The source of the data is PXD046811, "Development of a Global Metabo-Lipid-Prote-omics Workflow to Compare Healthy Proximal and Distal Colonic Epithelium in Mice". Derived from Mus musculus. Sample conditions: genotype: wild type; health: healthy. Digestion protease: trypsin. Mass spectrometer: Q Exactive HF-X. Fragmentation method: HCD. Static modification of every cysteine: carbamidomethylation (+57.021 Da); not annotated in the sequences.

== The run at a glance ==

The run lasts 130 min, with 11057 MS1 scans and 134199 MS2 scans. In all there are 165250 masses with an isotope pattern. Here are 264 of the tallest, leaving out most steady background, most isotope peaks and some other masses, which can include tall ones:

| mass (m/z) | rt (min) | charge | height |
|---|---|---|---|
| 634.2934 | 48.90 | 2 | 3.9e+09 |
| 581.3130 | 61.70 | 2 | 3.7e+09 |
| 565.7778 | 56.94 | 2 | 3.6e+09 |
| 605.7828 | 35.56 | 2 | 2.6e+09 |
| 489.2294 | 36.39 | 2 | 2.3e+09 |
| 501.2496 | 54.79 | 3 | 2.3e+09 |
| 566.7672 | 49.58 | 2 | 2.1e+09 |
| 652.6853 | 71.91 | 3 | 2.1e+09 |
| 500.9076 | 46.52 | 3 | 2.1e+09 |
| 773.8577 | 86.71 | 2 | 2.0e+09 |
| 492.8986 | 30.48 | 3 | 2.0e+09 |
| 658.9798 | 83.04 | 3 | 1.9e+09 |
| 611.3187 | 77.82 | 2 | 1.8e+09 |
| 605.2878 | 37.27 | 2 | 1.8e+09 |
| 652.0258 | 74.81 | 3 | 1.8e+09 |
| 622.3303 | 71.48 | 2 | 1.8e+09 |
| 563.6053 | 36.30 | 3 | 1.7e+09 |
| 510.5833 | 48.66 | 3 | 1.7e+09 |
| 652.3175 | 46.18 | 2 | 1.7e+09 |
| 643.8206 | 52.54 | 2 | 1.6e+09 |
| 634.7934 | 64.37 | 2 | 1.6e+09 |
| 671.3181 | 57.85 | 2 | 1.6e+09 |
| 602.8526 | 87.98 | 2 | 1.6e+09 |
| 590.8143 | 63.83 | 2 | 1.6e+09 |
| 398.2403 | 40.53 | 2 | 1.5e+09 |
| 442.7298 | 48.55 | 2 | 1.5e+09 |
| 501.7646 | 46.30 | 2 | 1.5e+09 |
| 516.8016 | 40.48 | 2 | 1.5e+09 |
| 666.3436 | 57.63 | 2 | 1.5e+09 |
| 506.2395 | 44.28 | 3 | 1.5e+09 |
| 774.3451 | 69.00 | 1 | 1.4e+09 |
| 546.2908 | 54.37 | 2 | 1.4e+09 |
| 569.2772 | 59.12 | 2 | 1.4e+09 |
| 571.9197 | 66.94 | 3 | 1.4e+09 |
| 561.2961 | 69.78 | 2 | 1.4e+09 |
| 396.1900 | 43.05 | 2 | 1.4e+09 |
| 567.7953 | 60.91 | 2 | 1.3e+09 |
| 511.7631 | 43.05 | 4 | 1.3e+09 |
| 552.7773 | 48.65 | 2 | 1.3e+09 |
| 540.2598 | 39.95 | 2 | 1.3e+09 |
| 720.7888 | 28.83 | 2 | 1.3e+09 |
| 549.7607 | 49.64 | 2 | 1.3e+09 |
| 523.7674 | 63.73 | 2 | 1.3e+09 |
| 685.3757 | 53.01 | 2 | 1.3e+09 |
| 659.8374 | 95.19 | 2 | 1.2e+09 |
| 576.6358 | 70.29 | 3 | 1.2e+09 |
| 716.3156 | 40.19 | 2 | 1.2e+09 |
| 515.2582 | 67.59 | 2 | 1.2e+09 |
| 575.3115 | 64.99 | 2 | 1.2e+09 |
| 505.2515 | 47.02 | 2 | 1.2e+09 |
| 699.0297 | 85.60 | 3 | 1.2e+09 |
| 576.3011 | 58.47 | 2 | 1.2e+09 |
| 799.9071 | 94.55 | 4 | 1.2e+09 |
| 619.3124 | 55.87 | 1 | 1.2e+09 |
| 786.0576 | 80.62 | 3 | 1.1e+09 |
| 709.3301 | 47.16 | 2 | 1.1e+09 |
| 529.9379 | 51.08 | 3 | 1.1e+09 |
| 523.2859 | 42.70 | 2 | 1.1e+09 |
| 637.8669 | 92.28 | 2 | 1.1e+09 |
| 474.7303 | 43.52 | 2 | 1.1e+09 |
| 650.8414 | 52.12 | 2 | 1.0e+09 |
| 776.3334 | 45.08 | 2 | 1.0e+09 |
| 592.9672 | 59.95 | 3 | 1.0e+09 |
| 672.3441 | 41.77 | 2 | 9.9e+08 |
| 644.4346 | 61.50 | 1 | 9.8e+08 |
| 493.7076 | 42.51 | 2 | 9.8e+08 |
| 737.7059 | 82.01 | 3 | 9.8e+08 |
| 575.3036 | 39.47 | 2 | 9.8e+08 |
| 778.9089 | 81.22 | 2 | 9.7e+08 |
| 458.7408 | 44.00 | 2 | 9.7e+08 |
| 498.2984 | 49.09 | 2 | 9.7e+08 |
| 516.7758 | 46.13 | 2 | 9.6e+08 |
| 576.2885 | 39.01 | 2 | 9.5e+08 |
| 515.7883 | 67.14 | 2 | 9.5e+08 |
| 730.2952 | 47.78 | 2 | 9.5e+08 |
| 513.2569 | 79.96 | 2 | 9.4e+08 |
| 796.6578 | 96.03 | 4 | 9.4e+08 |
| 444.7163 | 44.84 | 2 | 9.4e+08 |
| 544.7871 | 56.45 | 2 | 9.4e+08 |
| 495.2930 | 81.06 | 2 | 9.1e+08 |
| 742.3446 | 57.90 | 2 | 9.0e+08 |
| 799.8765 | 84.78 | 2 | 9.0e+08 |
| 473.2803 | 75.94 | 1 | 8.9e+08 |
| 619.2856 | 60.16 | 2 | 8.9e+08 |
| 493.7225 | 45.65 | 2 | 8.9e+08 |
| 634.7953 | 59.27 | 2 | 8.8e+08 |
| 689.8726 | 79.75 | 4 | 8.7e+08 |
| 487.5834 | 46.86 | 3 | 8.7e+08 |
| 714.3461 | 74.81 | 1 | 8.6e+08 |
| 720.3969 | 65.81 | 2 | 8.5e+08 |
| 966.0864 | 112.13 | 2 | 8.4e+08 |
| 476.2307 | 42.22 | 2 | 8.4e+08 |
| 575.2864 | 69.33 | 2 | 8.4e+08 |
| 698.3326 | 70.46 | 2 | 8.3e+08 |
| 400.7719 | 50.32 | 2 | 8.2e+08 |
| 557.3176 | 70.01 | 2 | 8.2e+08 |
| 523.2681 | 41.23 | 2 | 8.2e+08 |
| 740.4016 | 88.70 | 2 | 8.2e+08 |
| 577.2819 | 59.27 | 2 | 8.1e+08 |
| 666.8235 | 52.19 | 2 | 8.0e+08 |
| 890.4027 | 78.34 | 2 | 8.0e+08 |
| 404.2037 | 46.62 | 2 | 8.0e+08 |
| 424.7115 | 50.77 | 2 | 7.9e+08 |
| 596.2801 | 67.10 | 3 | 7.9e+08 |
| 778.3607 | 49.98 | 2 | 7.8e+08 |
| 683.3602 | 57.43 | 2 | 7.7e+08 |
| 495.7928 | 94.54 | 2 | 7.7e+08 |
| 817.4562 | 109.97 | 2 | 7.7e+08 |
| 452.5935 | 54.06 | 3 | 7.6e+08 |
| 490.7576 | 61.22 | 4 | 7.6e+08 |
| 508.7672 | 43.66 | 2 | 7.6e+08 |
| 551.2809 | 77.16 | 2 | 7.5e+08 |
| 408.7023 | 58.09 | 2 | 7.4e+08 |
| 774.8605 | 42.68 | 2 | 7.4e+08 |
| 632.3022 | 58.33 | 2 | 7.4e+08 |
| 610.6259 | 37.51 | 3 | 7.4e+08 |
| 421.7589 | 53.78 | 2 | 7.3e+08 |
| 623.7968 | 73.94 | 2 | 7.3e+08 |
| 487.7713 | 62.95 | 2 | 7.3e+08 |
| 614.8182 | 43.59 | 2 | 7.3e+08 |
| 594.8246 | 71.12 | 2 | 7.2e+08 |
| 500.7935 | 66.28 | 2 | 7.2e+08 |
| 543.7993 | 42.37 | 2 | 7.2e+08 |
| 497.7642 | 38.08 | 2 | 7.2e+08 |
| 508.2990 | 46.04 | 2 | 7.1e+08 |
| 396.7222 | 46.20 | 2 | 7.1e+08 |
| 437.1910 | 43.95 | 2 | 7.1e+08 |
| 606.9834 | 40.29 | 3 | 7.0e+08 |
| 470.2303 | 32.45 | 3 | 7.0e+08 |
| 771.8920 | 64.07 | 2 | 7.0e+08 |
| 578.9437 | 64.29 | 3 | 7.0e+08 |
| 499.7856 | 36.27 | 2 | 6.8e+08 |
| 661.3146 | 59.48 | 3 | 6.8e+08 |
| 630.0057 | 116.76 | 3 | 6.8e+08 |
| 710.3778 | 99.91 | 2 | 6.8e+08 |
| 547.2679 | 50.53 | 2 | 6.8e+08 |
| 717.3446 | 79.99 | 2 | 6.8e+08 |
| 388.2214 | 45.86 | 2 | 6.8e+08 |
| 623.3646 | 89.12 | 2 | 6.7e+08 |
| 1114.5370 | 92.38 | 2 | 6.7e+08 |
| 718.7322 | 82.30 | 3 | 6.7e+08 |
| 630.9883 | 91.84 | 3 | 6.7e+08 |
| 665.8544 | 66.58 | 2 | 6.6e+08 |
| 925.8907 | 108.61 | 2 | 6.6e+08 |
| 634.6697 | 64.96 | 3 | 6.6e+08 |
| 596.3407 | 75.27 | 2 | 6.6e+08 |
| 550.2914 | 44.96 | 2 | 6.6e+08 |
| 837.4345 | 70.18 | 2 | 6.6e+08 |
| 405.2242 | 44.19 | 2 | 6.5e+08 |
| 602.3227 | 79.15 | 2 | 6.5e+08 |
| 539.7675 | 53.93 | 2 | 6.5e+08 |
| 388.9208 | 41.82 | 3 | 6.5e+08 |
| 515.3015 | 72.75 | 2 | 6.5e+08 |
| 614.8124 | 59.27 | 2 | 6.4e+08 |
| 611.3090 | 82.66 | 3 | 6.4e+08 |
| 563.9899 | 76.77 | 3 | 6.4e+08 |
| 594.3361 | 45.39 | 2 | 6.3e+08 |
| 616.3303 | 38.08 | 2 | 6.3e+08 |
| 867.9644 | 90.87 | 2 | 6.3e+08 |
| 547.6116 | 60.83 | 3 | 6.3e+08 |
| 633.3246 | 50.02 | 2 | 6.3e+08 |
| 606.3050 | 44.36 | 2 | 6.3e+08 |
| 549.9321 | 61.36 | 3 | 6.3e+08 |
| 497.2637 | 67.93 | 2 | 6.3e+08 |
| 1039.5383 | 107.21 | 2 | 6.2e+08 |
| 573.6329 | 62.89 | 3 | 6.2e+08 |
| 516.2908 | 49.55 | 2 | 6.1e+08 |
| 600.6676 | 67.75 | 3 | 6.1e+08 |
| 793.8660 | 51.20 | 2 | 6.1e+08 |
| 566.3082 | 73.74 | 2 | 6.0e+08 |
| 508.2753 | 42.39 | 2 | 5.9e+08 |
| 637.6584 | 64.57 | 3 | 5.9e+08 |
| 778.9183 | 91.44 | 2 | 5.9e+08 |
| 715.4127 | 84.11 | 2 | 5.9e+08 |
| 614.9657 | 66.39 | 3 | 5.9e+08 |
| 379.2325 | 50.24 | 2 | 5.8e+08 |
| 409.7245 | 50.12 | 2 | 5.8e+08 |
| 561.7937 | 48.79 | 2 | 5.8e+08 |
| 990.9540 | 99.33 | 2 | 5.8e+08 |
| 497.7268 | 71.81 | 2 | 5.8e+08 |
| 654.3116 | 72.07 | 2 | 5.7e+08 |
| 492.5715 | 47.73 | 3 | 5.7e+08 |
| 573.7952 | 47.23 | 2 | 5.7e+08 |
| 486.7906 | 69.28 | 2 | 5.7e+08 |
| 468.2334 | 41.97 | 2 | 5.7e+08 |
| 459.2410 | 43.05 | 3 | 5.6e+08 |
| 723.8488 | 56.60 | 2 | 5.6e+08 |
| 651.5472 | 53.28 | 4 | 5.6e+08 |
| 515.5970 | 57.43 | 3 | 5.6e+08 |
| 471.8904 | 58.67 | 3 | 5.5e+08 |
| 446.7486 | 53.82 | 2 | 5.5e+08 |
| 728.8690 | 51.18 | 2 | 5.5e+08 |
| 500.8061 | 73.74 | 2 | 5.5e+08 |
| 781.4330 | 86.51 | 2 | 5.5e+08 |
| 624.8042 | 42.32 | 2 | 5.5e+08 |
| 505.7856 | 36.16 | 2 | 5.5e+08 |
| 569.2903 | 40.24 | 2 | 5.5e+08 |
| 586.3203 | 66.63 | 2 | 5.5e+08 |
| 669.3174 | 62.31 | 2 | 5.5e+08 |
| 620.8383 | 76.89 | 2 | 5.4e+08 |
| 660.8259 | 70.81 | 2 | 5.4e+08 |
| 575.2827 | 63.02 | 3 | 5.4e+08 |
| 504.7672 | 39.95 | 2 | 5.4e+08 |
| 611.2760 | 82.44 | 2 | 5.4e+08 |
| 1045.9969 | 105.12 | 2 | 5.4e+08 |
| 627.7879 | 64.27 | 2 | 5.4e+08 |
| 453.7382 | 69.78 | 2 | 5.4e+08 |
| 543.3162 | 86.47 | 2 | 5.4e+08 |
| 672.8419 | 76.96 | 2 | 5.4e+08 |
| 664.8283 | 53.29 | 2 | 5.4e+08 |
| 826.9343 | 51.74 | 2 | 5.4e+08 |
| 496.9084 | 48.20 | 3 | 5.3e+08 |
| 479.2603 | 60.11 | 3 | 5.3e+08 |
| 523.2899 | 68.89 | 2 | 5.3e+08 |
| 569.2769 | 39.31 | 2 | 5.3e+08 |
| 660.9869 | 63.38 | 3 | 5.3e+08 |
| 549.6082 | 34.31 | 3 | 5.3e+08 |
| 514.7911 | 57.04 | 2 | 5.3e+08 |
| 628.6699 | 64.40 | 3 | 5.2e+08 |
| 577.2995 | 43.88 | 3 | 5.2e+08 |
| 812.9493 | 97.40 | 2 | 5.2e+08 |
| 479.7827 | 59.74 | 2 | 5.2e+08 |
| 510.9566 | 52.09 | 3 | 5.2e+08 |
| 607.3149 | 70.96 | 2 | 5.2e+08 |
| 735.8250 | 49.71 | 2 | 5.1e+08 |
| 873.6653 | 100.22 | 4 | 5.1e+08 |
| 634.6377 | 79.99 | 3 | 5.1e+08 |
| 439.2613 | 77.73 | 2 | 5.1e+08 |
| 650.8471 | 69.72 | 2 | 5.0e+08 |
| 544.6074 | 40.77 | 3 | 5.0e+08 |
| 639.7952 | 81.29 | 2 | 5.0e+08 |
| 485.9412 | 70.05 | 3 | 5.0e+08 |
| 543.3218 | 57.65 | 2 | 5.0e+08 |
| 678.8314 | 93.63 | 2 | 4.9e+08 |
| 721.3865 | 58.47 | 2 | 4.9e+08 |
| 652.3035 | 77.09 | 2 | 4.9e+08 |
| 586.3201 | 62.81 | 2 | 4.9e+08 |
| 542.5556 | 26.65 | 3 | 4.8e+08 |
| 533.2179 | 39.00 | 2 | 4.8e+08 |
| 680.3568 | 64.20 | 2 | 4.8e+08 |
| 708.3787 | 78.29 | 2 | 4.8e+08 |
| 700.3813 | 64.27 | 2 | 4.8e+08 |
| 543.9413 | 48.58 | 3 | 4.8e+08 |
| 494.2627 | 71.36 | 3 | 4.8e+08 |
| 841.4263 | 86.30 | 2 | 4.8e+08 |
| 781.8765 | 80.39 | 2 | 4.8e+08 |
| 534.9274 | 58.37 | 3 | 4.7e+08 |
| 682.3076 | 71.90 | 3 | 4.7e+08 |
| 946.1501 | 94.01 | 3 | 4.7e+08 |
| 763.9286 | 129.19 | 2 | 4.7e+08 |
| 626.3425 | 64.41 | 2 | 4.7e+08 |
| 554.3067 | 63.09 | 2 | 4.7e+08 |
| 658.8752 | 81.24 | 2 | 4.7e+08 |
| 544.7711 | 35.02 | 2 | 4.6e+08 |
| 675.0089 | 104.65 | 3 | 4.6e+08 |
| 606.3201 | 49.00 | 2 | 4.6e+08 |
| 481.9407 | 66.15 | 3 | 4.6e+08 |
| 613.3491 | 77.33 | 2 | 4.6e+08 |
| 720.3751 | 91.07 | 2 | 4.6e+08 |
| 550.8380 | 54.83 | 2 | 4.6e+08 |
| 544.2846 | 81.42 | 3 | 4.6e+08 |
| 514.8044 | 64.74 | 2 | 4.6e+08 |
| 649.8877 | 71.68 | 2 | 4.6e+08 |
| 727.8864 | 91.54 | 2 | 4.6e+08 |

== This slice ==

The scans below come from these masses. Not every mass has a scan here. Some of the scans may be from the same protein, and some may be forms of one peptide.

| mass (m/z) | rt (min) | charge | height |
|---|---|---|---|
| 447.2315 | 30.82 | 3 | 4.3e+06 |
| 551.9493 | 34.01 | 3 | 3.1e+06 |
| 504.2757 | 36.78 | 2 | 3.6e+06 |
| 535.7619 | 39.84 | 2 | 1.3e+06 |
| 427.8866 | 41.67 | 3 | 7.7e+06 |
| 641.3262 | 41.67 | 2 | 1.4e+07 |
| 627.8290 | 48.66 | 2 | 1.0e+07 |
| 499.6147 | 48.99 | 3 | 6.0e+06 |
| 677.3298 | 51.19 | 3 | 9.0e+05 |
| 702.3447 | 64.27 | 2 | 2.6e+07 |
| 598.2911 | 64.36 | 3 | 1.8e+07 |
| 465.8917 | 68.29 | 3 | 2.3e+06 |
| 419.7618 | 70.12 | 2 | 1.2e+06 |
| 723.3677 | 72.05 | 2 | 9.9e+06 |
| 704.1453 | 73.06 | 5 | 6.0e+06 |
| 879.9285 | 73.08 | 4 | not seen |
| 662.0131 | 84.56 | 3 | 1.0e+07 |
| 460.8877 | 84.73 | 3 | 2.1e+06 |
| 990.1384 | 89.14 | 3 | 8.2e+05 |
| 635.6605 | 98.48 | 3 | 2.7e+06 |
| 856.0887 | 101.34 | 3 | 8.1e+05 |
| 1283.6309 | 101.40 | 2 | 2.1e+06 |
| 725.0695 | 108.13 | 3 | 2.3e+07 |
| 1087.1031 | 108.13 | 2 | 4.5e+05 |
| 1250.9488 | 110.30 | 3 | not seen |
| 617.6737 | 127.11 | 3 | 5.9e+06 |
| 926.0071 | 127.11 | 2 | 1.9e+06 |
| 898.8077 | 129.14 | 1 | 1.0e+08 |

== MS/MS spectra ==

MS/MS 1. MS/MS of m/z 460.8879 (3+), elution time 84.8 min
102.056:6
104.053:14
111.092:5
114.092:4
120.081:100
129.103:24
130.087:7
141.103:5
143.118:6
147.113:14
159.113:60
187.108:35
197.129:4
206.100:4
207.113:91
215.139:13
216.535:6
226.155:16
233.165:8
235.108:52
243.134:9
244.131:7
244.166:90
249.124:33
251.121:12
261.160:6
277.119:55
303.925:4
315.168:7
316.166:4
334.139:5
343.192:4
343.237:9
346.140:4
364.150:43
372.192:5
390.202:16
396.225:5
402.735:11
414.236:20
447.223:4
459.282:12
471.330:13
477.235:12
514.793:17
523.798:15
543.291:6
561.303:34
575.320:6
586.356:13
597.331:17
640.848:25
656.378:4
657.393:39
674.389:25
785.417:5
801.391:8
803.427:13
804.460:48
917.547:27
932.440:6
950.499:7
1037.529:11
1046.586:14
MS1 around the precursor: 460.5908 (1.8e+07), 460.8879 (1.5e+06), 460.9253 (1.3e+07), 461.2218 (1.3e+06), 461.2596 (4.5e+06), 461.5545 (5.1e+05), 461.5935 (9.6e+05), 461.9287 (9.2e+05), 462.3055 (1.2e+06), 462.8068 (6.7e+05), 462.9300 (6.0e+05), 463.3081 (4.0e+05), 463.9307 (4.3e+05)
Proposed peptide: MFGLMN(+0.98)SHAMLK 40%
Annotation: 104.053: Imm-M, 120.081: Imm-F, 129.103: y1-H2O, 130.087: y1-NH3, 147.113: y1, 251.121: a2, 801.391: y7, 932.440: y8

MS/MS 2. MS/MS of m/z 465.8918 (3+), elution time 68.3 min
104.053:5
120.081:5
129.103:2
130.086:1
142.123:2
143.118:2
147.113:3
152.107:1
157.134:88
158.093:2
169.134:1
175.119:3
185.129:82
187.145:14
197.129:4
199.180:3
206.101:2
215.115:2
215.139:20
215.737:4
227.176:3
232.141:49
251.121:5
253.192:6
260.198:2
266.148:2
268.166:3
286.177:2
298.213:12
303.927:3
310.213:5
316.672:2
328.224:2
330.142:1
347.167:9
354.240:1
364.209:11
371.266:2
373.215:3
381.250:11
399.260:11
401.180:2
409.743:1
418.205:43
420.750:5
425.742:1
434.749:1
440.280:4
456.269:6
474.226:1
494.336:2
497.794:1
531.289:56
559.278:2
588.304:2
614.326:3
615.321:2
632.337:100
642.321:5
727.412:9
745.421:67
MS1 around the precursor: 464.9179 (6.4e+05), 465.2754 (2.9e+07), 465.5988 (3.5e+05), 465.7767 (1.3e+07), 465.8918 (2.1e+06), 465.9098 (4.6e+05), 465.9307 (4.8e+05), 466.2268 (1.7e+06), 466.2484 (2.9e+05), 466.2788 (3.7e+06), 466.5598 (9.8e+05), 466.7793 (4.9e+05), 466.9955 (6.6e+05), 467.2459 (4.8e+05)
Proposed peptide: MFGLMNSHAM(+15.99)LK 60%; alternatively MFGLM(+15.99)NSHAMLK 30%
The site of the modification is ambiguous.
Annotation, assuming the first: 104.053: Imm-M, 120.081: Imm-F, 129.103: y1-H2O, 130.086: y1-NH3, 147.113: y1, 251.121: a2, 260.198: y2, 474.226: y8++, 559.278: y10++
Likely co-fragmented peptide: ALLTLADGR (2+, m/z 465.28): 175.119: y1, 185.129: b2, 232.141: y2, 298.213: b3, 347.167: y3, 399.260: b4, 418.205: y4, 531.289: y5, 632.337: y6, 745.421: y7

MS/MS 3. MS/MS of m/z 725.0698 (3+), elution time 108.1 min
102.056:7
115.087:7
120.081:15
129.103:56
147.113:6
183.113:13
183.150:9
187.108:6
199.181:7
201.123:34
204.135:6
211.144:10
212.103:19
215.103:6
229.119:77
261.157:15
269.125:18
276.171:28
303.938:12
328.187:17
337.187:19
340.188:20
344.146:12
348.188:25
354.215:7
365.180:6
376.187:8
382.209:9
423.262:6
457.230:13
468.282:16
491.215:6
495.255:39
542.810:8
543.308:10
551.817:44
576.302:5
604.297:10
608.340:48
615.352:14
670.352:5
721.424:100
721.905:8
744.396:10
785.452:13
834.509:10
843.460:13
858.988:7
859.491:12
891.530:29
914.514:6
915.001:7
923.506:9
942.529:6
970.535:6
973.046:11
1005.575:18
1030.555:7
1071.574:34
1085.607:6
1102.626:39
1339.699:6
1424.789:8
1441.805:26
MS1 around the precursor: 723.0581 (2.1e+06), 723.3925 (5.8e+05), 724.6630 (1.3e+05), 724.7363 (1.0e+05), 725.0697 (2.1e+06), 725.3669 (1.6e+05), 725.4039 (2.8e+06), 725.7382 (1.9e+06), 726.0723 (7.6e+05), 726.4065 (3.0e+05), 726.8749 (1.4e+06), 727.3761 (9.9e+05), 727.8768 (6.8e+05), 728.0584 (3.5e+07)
Proposed peptide: LDVEFKPLEPNGILLFSGGK 99%
Annotation: 102.056: Imm-E, 120.081: Imm-F, 129.103: y1-H2O, 147.113: y1, 183.150: int. PL-CO, 187.108: y2-NH3, 201.123: a2, 204.135: y2, 211.144: int. PL, 212.103: int. PN, 215.103: int. DV, 229.119: b2, 261.157: y3, 269.125: int. PNG, 276.171: int. FK, 328.187: b3, 340.188: int. PLE, 344.146: int. DVE, 348.188: y4, 376.187: int. VEF, 382.209: int. PNGI, 457.230: b4, 468.282: int. KPLE, 491.215: int. DVEF, 495.255: y5, 542.810: y11-H2O++, 543.308: y11-NH3++, 551.817: y11++, 576.302: b10-NH3++, 604.297: b5, 608.340: y6, 670.352: b12++, 721.424: y7, 785.452: y15++, 834.509: y8, 858.988: y16++, 859.491: y16++ 13C, 891.530: y9, 915.001: y17-NH3++, 923.506: y17++, 942.529: b8, 973.046: y18++, 1005.575: y10, 1030.555: y19++, 1071.574: b9, 1085.607: y11-NH3, 1102.626: y11, 1339.699: b12, 1424.789: y14-NH3, 1441.805: y14

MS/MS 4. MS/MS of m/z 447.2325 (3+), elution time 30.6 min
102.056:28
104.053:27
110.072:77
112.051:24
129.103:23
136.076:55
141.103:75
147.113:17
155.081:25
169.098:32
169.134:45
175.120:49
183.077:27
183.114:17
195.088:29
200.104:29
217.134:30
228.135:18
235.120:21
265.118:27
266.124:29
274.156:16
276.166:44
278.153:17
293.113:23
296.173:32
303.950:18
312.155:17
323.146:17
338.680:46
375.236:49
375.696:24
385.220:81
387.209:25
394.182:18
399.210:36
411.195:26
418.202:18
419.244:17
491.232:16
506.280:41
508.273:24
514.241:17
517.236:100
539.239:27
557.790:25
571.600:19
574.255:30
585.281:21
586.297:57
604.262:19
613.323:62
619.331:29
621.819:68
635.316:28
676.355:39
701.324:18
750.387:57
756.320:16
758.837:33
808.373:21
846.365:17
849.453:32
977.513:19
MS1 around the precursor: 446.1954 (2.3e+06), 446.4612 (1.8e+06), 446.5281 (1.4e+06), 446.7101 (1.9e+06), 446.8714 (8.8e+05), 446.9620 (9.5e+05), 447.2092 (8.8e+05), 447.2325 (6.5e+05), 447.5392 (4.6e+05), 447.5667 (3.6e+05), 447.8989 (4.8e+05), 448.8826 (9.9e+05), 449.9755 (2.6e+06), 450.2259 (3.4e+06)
Proposed peptide: PAGHQVHGHMLR 99%
Annotation: 104.053: Imm-M, 110.072: Imm-H, 141.103: a2, 169.098: b2, 175.120: y1, 266.124: int. AGH, 323.146: int. GHQ, 375.696: y6++, 394.182: int. AGHQ, 419.244: y3, 491.232: b5, 557.790: y9++, 586.297: y10++, 613.323: y5, 621.819: y11++, 750.387: y6, 849.453: y7, 977.513: y8

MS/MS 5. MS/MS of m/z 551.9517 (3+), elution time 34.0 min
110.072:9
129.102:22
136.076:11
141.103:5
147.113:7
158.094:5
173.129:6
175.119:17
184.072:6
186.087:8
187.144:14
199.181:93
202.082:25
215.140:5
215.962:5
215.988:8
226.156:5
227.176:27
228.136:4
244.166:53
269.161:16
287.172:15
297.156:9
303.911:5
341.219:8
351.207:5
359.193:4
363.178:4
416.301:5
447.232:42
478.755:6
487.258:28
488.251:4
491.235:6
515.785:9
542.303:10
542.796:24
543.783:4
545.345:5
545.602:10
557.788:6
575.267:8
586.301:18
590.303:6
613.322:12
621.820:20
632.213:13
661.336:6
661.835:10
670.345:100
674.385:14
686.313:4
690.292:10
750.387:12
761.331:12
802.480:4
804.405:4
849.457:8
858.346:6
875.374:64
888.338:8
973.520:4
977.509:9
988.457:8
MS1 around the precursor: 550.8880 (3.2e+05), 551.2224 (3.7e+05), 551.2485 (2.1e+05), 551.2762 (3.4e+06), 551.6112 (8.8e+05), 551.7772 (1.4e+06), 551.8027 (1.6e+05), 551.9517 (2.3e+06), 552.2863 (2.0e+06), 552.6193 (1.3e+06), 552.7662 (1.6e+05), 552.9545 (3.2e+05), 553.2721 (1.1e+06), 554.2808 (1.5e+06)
Compared with scan 4, this peptide measures about 314.16 Da heavier. The peaks in common include that scan's y1, y5, y6, y7, y8, y9++, y10++ and y11++.
Proposed peptide: GGSLPAGHQVHGHMLR 99%
Annotation: 110.072: Imm-H, 158.094: y1-NH3, 175.119: y1, 184.072: b3-H2O, 202.082: b3, 297.156: b4-H2O, 363.178: int. PAGH, 491.235: int. PAGHQ, 557.788: y9++, 586.301: y10++, 590.303: int. PAGHQV, 613.322: y5, 621.820: y11++, 661.835: y12-NH3++, 670.345: y12++, 750.387: y6, 849.457: y7, 977.509: y8

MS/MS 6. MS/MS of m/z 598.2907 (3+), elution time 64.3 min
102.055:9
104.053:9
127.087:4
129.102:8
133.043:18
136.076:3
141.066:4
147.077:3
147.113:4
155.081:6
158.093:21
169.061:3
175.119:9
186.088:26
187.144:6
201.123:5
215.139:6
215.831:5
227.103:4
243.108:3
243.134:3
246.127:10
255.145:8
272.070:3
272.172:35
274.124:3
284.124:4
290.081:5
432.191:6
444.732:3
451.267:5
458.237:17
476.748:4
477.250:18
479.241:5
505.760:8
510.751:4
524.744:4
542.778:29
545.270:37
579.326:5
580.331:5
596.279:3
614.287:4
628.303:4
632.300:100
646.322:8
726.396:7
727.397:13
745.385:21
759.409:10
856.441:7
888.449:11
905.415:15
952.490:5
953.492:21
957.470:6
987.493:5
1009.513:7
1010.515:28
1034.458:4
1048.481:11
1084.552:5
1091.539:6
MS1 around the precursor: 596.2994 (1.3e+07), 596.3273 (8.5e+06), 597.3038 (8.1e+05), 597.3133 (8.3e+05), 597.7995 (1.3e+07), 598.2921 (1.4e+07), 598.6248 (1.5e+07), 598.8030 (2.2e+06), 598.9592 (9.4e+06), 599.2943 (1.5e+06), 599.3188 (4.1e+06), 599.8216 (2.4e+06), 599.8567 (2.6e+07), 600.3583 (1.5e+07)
Proposed peptide: MGKDITLECISSGEPR 99%
Annotation: 102.055: Imm-E, 104.053: Imm-M, 133.043: Imm-C(cam), 158.093: y1-NH3, 175.119: y1, 187.144: int. IT-CO, 201.123: int. IS, 215.139: int. IT, 227.103: int. EP, 243.134: int. LE, 246.127: int. CI-CO, 255.145: y2-NH3, 272.070: int. EC-H2O, 272.172: y2, 274.124: int. CI, 284.124: int. GEP, 290.081: int. EC, 432.191: b4, 444.732: b8++, 458.237: y4, 524.744: b9++, 614.287: y6-H2O, 632.300: y6, 646.322: b6, 745.385: y7, 759.409: b7, 888.449: b8, 905.415: y8, 1034.458: y9, 1048.481: b9
Likely co-fragmented peptide: NAGPEFQYIR (2+, m/z 597.80): 186.088: b2, 243.108: b3, 451.267: y3, 579.326: y4, 726.396: y5, 952.490: y7, 1009.513: y8

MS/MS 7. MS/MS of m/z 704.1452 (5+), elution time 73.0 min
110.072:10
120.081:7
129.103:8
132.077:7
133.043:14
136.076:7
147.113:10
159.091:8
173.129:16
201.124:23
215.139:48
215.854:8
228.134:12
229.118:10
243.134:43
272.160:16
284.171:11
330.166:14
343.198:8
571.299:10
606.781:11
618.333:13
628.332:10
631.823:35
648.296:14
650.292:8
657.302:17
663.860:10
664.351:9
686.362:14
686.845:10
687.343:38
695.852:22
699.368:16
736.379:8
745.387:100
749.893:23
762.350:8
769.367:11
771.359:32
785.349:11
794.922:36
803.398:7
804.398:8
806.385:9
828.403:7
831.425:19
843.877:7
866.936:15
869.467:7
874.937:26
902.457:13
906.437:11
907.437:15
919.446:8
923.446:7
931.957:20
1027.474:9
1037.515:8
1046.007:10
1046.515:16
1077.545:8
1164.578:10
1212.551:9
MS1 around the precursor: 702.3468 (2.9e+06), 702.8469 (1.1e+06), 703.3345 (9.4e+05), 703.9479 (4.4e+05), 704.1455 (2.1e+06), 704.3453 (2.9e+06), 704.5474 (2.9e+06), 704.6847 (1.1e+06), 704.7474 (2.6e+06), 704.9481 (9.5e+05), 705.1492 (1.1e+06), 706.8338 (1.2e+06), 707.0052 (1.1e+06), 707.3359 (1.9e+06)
Proposed peptide: IESSSSHVAEGQTLDLNCVVQGQAHAQVTWHK 99%
Annotation: 110.072: Imm-H, 129.103: y1-H2O, 133.043: Imm-C(cam), 147.113: y1, 159.091: Imm-W, 173.129: int. VT-CO, 201.124: int. VT, 215.139: a2, 228.134: int. LN, 229.118: int. LD, 243.134: b2, 284.171: y2, 330.166: b3, 343.198: int. QTL, 571.299: y4, 606.781: b12++, 631.823: y11++, 648.296: b13-H2O++, 657.302: b13++, 686.845: y12-H2O++, 687.343: y12-NH3++, 695.852: y12++, 736.379: y13-H2O++, 745.387: y13++, 762.350: b15-H2O++, 771.359: b15++, 794.922: y14++, 869.467: y7, 874.937: y15++, 923.446: y16-NH3++, 931.957: y16++, 1027.474: b10, 1046.007: y18++, 1046.515: y18++ 13C, 1212.551: b12

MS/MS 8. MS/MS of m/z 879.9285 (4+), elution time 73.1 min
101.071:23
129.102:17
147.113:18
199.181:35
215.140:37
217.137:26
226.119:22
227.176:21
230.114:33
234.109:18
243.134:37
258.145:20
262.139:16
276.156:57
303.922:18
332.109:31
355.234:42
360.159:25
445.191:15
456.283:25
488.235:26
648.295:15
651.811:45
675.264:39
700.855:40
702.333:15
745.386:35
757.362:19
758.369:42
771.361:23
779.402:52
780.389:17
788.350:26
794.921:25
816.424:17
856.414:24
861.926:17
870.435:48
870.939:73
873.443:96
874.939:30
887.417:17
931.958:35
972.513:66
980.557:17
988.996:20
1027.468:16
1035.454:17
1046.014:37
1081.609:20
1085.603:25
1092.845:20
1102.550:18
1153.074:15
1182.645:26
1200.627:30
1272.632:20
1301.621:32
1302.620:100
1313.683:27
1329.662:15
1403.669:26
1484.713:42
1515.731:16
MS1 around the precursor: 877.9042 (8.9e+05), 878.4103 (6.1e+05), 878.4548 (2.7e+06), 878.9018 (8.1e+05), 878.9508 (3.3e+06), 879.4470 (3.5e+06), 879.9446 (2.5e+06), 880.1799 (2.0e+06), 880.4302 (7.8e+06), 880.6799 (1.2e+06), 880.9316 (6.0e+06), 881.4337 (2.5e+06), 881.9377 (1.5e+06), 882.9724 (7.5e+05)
Same neutral mass as scan 7, at another charge and at about the same time. Recurring here: that scan's b10, b15++, y1, y13++, y14++, y15++, y16++ and y18++.
Proposed peptide: IESSSSHVAEGQTLDLNCVVQGQAHAQVTWHK 90%
Annotation: 101.071: Imm-Q, 129.102: y1-H2O, 147.113: y1, 215.140: a2, 243.134: b2, 648.295: b13-H2O++, 745.386: y13++, 771.361: b15++, 794.921: y14++, 874.939: y15++, 931.958: y16++, 1027.468: b10, 1046.014: y18++, 1102.550: y19++, 1153.074: y20++, 1301.621: y23-NH3++
Likely co-fragmented peptide: MLDAEDIVGTARPDEK (2+, m/z 880.43): 276.156: y2, 360.159: b3, 488.235: y4, 675.264: b6, 788.350: b7, 816.424: y7, 873.443: y8, 887.417: b8, 972.513: y9, 1085.603: y10, 1200.627: y11, 1272.632: b12, 1329.662: y12, 1484.713: b14, 1515.731: y14

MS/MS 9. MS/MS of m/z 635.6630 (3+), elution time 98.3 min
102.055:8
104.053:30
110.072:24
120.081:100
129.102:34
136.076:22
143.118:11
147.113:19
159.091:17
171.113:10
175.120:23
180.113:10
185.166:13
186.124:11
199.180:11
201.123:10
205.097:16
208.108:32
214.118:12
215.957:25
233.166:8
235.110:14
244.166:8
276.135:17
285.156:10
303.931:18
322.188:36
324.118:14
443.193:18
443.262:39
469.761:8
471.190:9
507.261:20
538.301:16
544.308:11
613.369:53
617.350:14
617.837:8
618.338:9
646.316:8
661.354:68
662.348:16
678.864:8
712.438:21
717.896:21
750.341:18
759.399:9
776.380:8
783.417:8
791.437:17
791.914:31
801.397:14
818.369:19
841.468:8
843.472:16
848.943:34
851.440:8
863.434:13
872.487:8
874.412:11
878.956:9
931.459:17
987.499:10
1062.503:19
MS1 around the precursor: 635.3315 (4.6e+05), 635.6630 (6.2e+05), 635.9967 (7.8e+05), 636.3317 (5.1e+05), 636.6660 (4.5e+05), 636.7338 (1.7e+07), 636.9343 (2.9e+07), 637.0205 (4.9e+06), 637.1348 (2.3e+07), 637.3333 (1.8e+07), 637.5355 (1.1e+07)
Proposed peptide: Q(-17.03)PDFISFGLVGGRPEFR 75%
Annotation: 102.055: Imm-E, 120.081: Imm-F, 175.120: y1, 214.118: int. VGG, 322.188: y2, 324.118: b3, 443.193: a4, 471.190: b4, 544.308: y10++, 617.837: y11++, 618.338: y11++ 13C, 661.354: y12++, 717.896: y13++, 791.437: y14++, 801.397: y7-NH3, 818.369: b7, 848.943: y15++

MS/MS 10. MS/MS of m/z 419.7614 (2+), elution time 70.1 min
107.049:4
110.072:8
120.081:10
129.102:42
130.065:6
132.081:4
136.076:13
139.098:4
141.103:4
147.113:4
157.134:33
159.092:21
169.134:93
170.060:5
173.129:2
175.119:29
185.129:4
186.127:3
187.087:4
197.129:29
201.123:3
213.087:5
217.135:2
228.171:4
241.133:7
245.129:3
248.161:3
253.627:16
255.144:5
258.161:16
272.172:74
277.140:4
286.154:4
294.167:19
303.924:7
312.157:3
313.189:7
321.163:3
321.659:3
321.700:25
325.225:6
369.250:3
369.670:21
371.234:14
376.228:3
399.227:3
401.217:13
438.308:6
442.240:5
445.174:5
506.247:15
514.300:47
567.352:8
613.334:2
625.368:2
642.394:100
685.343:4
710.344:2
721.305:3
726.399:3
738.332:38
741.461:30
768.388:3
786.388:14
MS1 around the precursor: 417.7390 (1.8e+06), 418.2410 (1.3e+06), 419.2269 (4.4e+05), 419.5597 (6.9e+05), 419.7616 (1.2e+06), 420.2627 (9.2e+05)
Proposed peptide: PVKLEPR 99%
Annotation: 169.134: a2, 175.119: y1, 197.129: b2, 228.171: int. VK, 255.144: y2-NH3, 272.172: y2, 313.189: y5-NH3++, 321.700: y5++, 325.225: b3, 371.234: y6++, 401.217: y3, 438.308: b4, 514.300: y4, 567.352: b5, 625.368: y5-NH3, 642.394: y5, 741.461: y6

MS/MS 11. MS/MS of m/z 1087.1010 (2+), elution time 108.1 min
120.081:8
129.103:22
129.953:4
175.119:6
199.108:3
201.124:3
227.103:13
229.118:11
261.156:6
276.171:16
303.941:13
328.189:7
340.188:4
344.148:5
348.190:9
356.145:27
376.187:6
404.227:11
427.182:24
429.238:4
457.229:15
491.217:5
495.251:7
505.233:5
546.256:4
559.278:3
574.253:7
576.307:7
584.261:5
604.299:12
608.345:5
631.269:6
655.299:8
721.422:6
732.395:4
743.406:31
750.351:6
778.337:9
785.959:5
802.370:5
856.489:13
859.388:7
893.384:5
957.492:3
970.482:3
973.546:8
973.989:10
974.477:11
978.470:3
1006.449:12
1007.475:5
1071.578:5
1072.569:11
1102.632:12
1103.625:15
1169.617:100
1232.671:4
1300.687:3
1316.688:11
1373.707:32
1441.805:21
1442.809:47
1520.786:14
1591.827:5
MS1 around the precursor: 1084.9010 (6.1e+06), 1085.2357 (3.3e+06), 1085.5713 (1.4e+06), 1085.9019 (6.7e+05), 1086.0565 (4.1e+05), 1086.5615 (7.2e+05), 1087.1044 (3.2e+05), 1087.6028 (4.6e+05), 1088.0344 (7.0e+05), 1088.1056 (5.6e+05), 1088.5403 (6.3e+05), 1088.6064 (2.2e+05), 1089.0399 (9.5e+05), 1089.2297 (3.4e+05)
The same neutral mass as scan 3, at another charge and at about the same time. The peaks in common include scan 3's b9, y3, y4, y5, y6, y7, y11 and y14.
Proposed peptide: LDVEFKPLEPNGILLFSGGK 99%
Annotation: 120.081: Imm-F, 129.103: y1-H2O, 201.124: a2, 229.118: b2, 261.156: y3, 328.189: b3, 348.190: y4, 429.238: a4, 457.229: b4, 495.251: y5, 576.307: b10-NH3++, 604.299: b5, 608.345: y6, 721.422: y7, 732.395: b6, 1071.578: b9, 1102.632: y11, 1103.625: y11 13C, 1441.805: y14
Likely co-fragmented peptide: DLPEEAFGFPSELPLETQR (2+, m/z 1088.04): 175.119: y1, 404.227: y3, 584.261: b5, 655.299: b6, 743.406: y6, 856.489: y7, 859.388: b8, 1006.449: b9, 1072.569: y9, 1169.617: y10, 1316.688: y11, 1373.707: y12, 1520.786: y13

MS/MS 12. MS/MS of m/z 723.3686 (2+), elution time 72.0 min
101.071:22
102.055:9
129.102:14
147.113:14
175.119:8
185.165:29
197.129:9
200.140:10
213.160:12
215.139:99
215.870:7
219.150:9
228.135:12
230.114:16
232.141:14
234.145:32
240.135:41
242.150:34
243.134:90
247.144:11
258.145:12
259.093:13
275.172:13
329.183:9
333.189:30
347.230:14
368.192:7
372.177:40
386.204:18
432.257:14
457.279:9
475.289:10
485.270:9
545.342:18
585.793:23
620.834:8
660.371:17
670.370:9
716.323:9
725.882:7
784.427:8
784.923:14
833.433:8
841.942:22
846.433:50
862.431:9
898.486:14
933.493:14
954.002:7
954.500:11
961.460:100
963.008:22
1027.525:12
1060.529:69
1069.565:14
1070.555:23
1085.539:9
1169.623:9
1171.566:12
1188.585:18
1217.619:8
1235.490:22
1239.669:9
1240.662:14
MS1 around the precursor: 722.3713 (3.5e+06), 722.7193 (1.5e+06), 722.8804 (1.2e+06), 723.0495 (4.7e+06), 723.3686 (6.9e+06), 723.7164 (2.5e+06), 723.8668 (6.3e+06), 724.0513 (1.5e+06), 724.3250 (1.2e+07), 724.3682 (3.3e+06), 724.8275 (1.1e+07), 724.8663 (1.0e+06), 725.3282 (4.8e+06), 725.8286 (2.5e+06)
Proposed peptide: GSIQVDGEDLVTGR 99%
Annotation: 101.071: Imm-Q, 102.055: Imm-E, 175.119: y1, 232.141: y2, 240.135: b3-H2O, 258.145: b3, 329.183: int. SIQ, 333.189: y3, 368.192: b4-H2O, 386.204: b4, 432.257: y4, 457.279: a5, 485.270: b5, 545.342: y5, 585.793: y11-H2O++, 660.371: y6, 846.433: y8, 961.460: y9, 1060.529: y10, 1171.566: y11-NH3, 1188.585: y11
Likely co-fragmented peptide: IEELNTQVAVHSEQIQISK (3+, m/z 722.72): 147.113: y1, 234.145: y2, 243.134: b2, 347.230: y3, 372.177: b3, 475.289: y4, 1069.565: y9, 1239.669: y11

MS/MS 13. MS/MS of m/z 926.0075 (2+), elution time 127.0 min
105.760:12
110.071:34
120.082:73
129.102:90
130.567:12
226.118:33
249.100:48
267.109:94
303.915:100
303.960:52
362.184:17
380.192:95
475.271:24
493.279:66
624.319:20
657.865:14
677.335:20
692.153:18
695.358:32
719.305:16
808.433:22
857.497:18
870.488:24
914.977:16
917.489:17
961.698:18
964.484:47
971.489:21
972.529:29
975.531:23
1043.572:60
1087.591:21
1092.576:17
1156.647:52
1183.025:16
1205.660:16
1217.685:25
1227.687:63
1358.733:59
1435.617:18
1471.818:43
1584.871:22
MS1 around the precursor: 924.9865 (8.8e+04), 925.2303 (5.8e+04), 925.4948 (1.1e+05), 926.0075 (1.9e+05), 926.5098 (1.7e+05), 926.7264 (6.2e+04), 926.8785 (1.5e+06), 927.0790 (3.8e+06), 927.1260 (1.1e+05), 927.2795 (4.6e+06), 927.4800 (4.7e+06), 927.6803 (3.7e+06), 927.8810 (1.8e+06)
Proposed peptide: EHLLMALADLDELLVR 99%
Annotation: 110.071: Imm-H, 249.100: b2-H2O, 267.109: b2, 362.184: b3-H2O, 380.192: b3, 475.271: b4-H2O, 493.279: b4, 624.319: b5, 677.335: b6-H2O, 695.358: b6, 808.433: b7, 857.497: y7, 917.489: p-NH3++, 972.529: y8, 1043.572: y9, 1156.647: y10, 1227.687: y11, 1358.733: y12, 1471.818: y13

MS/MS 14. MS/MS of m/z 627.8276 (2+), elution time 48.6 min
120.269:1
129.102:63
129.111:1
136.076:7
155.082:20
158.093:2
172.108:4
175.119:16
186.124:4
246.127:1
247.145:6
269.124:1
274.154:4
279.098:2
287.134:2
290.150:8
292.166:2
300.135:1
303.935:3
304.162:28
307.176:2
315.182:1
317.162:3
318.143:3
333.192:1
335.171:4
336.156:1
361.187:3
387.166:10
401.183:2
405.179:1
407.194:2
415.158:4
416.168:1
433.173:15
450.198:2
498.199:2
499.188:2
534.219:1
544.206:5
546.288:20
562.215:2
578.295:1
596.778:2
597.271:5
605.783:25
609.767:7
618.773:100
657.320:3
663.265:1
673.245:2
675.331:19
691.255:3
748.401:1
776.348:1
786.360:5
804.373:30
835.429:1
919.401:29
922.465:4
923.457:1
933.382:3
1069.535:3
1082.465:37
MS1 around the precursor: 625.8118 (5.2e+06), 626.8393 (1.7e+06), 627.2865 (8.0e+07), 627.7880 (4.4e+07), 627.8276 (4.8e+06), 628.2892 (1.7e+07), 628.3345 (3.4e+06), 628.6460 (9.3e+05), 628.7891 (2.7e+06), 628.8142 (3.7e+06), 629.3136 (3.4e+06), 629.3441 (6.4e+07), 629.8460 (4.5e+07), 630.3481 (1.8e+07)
Proposed peptide: GKFSSGITGCIK 90%
Annotation: 129.102: y1-H2O, 186.124: b2, 315.182: b3-H2O, 333.192: b3, 578.295: y5, 748.401: y7, 835.429: b9, 922.465: y9, 1069.535: y10

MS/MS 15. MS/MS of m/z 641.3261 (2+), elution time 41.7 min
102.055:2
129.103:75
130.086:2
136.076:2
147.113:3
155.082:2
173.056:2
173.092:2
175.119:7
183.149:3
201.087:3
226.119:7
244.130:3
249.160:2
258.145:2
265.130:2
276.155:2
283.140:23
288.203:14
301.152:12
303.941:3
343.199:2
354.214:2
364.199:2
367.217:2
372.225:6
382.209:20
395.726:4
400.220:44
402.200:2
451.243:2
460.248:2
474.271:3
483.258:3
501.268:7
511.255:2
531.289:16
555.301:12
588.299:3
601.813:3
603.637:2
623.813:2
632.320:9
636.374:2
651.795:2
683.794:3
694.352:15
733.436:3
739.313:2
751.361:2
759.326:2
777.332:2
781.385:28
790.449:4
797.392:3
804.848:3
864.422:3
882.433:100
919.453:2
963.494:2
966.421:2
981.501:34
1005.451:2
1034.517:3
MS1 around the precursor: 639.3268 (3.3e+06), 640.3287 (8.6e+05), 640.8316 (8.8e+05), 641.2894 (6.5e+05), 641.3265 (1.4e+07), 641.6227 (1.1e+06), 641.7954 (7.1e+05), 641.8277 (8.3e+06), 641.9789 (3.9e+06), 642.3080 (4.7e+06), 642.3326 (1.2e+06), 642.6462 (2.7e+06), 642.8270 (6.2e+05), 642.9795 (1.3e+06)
Proposed peptide: GDKVTSYGGELR 99%
Annotation: 102.055: Imm-E, 136.076: Imm-Y, 173.056: b2, 175.119: y1, 244.130: int. DK, 283.140: b3-H2O, 288.203: y2, 301.152: b3, 343.199: int. DKV, 372.225: a4, 382.209: b4-H2O, 400.220: b4, 474.271: y4, 483.258: b5-H2O, 501.268: b5, 531.289: y5, 555.301: y10++, 588.299: b6, 632.320: p-H2O++, 694.352: y6, 751.361: b7, 781.385: y7, 864.422: y8-H2O, 882.433: y8, 963.494: y9-H2O, 981.501: y9

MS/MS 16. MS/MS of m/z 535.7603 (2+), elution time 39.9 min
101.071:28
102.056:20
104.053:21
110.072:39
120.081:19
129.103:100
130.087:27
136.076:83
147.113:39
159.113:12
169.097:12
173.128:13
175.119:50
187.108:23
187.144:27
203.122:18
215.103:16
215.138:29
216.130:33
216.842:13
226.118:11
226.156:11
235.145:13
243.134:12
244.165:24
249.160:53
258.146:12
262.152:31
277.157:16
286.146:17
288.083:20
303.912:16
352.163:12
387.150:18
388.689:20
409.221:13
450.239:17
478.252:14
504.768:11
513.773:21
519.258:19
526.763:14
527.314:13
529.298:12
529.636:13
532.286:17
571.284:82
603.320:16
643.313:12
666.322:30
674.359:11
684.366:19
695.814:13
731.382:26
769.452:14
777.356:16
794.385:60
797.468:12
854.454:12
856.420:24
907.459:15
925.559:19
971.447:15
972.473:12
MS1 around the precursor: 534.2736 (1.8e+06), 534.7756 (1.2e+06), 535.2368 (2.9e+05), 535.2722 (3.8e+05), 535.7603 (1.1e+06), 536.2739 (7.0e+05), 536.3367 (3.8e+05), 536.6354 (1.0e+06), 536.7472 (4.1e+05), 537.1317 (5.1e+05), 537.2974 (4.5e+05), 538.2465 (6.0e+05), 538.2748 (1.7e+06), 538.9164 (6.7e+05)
Proposed peptide: VDGDLPPDSR 99%
Annotation: 175.119: y1, 187.108: a2, 215.103: b2, 262.152: y2, 286.146: y5++, 288.083: int. DGD, 387.150: b4, 526.763: p-H2O++, 571.284: y5, 684.366: y6, 856.420: y8, 971.447: y9

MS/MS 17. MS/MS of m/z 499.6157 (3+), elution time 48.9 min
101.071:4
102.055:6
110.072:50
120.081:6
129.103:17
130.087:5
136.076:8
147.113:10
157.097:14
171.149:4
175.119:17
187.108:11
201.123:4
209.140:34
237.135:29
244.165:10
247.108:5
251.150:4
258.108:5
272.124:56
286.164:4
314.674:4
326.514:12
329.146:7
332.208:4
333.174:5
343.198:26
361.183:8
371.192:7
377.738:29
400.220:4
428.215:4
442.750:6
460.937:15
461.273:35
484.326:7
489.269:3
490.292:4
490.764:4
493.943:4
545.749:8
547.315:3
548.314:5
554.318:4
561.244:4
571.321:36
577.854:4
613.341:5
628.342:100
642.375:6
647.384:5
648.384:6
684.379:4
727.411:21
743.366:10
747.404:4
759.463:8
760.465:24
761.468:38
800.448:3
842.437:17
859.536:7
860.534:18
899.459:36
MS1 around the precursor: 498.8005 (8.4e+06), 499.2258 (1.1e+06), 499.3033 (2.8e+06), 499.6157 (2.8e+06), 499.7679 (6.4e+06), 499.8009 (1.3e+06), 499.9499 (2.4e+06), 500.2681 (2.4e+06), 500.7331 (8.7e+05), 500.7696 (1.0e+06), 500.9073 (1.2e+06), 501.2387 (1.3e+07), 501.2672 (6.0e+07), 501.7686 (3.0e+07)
Proposed peptide: DGSLRVDGGRPVLR 90%
Annotation: 175.119: y1, 272.124: int. VDG, 314.674: b6++, 329.146: int. VDGG, 377.738: y7++, 461.273: y13+++, 484.326: y4, 493.943: p-NH3+++, 554.318: y10-NH3++, 628.342: b6, 743.366: b7

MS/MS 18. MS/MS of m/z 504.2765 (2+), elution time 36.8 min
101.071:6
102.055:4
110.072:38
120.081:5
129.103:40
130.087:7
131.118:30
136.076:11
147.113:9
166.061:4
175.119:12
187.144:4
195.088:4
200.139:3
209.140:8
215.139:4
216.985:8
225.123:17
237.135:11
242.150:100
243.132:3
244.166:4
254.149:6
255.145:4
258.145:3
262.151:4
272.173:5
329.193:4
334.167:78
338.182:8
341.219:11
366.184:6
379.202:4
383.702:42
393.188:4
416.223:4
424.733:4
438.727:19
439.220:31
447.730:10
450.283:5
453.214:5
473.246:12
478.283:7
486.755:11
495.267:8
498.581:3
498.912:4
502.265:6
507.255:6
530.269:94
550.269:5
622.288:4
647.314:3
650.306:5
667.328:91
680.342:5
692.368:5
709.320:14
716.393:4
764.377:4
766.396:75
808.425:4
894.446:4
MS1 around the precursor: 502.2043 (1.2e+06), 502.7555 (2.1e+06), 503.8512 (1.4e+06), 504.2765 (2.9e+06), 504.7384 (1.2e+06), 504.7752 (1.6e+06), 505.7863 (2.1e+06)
Proposed peptide: LQVHGGSGPR 99%
Annotation: 101.071: Imm-Q, 110.072: Imm-H, 175.119: y1, 195.088: int. HG, 209.140: int. VH-CO, 225.123: b2-NH3, 237.135: int. VH, 242.150: b2, 255.145: y2-NH3, 272.173: y2, 329.193: y3, 334.167: y7++, 341.219: b3, 383.702: y8++, 416.223: y4, 438.727: y9-H2O++, 439.220: y9-NH3++, 447.730: y9++, 473.246: y5, 495.267: p-H2O++, 530.269: y6, 650.306: y7-NH3, 667.328: y7, 766.396: y8, 894.446: y9

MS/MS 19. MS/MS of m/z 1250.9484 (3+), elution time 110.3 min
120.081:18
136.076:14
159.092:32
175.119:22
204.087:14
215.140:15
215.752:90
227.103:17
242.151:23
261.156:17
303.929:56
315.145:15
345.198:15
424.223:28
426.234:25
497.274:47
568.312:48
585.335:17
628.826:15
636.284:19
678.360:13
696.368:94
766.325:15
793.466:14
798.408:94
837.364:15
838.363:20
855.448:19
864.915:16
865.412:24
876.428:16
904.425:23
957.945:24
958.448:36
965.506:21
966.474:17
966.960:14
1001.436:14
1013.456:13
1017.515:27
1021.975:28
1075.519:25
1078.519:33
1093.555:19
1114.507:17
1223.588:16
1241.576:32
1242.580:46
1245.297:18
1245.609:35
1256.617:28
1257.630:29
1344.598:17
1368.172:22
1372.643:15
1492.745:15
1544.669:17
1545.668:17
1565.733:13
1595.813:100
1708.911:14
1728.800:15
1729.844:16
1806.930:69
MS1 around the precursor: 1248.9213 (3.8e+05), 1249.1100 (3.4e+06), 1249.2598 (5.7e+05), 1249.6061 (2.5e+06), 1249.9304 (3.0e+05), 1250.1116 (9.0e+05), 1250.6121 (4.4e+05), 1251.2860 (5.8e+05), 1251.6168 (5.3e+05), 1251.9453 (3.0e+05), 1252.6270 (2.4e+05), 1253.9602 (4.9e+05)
Proposed peptide: LSFSNFAHLGQESFYWQLPEIYQGDKVAAYGGK 90%
Annotation: 120.081: Imm-F, 136.076: Imm-Y, 159.092: Imm-W, 242.151: int. VAA, 261.156: y3, 424.223: y4, 628.826: y12++, 793.466: y8, 798.408: y15++, 864.915: b15++, 865.412: b15++ 13C, 904.425: b8, 957.945: b16++, 958.448: b16++ 13C, 965.506: y10, 1013.456: b17-NH3++, 1017.515: b9, 1021.975: b17++, 1078.519: b18++, 1093.555: y11, 1256.617: y12, 1257.630: y12 13C, 1492.745: y26++, 1565.733: b14, 1595.813: y15, 1708.911: y16, 1728.800: b15

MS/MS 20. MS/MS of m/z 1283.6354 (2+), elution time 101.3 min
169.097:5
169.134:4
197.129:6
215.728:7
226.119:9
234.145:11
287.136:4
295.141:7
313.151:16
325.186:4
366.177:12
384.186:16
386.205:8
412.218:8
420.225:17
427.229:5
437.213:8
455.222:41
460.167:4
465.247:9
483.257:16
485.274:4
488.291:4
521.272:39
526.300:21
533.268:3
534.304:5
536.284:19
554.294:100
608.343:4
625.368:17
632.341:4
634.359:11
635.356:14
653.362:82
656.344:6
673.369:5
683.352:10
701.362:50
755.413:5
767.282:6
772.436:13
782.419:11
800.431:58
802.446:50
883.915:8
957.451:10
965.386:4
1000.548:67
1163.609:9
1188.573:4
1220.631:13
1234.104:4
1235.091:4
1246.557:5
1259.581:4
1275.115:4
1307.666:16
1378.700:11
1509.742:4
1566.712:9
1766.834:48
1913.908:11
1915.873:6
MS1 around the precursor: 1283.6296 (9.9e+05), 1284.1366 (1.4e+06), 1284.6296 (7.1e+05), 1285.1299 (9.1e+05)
Proposed peptide: VPAGSAAVFPCMASGYPTPAITWSK 99%
Annotation: 169.097: int. PA, 169.134: a2, 197.129: b2, 226.119: int. PAG, 234.145: y2, 287.136: int. AGSA, 313.151: int. PAGS, 325.186: b4, 384.186: int. PAGSA, 412.218: b5, 420.225: y3, 455.222: int. PAGSAA, 460.167: int. PCMA, 465.247: b6-H2O, 483.257: b6, 521.272: y4, 526.300: a7, 536.284: b7-H2O, 554.294: b7, 625.368: a8, 634.359: y5, 635.356: b8-H2O, 653.362: b8, 656.344: int. PAITWS, 772.436: a9, 782.419: b9-H2O, 800.431: b9, 802.446: y7, 883.915: y16++, 957.451: y17++, 1000.548: y9, 1163.609: y10, 1220.631: y11, 1234.104: y24++, 1275.115: p-NH3++, 1307.666: y12, 1378.700: y13, 1509.742: y14, 1566.712: b16, 1766.834: y16, 1913.908: y17

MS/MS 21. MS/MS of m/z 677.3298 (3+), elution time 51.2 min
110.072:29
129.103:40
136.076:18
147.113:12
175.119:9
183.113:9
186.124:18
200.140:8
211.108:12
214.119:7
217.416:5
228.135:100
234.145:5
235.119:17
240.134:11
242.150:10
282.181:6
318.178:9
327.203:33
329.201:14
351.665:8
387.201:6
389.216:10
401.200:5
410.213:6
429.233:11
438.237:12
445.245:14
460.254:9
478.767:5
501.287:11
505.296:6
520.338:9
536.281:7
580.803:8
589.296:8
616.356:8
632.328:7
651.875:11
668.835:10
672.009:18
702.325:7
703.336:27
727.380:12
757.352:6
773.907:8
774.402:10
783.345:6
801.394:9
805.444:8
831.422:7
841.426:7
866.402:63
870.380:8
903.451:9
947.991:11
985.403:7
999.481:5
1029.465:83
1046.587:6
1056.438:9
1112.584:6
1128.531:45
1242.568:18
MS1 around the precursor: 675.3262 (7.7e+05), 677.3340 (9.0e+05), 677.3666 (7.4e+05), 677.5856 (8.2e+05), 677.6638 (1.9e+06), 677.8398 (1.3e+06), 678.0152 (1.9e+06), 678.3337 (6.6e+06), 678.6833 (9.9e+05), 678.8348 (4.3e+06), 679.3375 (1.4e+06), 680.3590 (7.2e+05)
Proposed peptide: LRLHHMSVADSGEYVCR 99%
Annotation: 110.072: Imm-H, 136.076: Imm-Y, 175.119: y1, 329.201: b5++, 429.233: b7-H2O++, 438.237: b7++, 478.767: b8-H2O++, 520.338: b4, 580.803: b10++, 783.345: y6, 870.380: y7, 985.403: y8, 1056.438: y9

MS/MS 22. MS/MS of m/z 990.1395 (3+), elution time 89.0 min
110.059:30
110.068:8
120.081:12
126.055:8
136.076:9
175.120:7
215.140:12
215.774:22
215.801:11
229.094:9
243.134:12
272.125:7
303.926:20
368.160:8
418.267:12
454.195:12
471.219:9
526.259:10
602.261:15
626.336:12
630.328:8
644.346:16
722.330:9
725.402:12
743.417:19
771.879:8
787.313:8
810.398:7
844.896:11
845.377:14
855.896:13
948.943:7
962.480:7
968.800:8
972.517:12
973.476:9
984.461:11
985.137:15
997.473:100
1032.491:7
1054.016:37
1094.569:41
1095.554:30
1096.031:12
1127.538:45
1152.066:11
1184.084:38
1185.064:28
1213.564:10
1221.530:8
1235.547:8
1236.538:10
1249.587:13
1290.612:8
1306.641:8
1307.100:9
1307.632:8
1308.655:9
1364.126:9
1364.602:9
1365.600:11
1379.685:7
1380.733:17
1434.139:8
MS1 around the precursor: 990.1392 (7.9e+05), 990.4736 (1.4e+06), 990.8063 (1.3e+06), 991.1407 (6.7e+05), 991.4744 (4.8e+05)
Proposed peptide: LENNMLM(+15.99)LPSVRPEDAGTYVCTATNR 99%
Annotation: 136.076: Imm-Y, 175.120: y1, 215.140: a2, 243.134: b2, 454.195: b4-NH3, 471.219: b4, 602.261: b5, 722.330: y6, 855.896: y15++, 948.943: y17++, 968.800: p-CH4SO+++, 984.461: y8, 997.473: y18++, 1054.016: y19++, 1095.554: b10-CH4SO, 1127.538: y20++, 1184.084: y21++, 1213.564: y11, 1249.587: y22++, 1306.641: y23++

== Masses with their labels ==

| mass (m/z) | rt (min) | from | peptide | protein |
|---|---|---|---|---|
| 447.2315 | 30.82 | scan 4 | PAGHQVHGHMLR | Hspg2 |
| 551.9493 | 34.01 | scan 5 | GGSLPAGHQVHGHMLR | Hspg2 |
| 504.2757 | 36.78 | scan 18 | LQVHGGSGPR | Hspg2 |
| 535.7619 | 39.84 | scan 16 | VDGDLPPDSR | Hspg2 |
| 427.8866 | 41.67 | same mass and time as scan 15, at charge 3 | GDKVTSYGGELR | Hspg2 |
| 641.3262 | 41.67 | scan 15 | GDKVTSYGGELR | Hspg2 |
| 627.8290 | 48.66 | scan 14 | GKFSSGITGCIK | Hspg2 |
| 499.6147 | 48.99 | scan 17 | DGSLRVDGGRPVLR | Hspg2 |
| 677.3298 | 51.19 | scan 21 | LRLHHMSVADSGEYVCR | Hspg2 |
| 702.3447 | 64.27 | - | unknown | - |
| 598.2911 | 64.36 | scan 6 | MGKDITLECISSGEPR | Hspg2 |
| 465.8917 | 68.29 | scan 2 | MFGLMNSHAM(+15.99)LK (site uncertain) | Hspg2 |
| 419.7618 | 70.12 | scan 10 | PVKLEPR | Hspg2 |
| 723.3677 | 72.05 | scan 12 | GSIQVDGEDLVTGR | Hspg2 |
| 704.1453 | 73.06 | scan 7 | IESSSSHVAEGQTLDLNCVVQGQAHAQVTWHK | a variant or close relative of Hspg2 |
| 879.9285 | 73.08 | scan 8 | IESSSSHVAEGQTLDLNCVVQGQAHAQVTWHK | a variant or close relative of Hspg2 |
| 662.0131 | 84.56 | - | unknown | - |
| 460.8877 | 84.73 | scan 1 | MFGLMN(+0.98)SHAMLK (only a guess) | Hspg2, if the peptide is right |
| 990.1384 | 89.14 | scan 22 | LENNMLM(+15.99)LPSVRPEDAGTYVCTATNR | Hspg2 |
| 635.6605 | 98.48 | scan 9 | Q(-17.03)PDFISFGLVGGRPEFR (uncertain) | Hspg2, if the peptide is right |
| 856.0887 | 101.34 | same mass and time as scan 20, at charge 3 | VPAGSAAVFPCMASGYPTPAITWSK | Hspg2 |
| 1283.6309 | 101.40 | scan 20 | VPAGSAAVFPCMASGYPTPAITWSK | Hspg2 |
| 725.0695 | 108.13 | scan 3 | LDVEFKPLEPNGILLFSGGK | Hspg2 |
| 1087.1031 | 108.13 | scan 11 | LDVEFKPLEPNGILLFSGGK | Hspg2 |
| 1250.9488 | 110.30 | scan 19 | LSFSNFAHLGQESFYWQLPEIYQGDKVAAYGGK | Hspg2 |
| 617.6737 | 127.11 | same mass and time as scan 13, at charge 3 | EHLLMALADLDELLVR | Hspg2 |
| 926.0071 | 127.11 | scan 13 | EHLLMALADLDELLVR | Hspg2 |
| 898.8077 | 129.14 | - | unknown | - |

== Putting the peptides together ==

- Scans 2, 3, 4, 5, 6, 7, 8, 10, 11, 12, 13, 14, 15, 16, 17, 18, 19, 20, 21 and 22: 18 peptides of Basement membrane-specific heparan sulfate proteoglycan core protein (Hspg2, Q05793) or of its close relatives. Scans 1 and 9 may belong here too.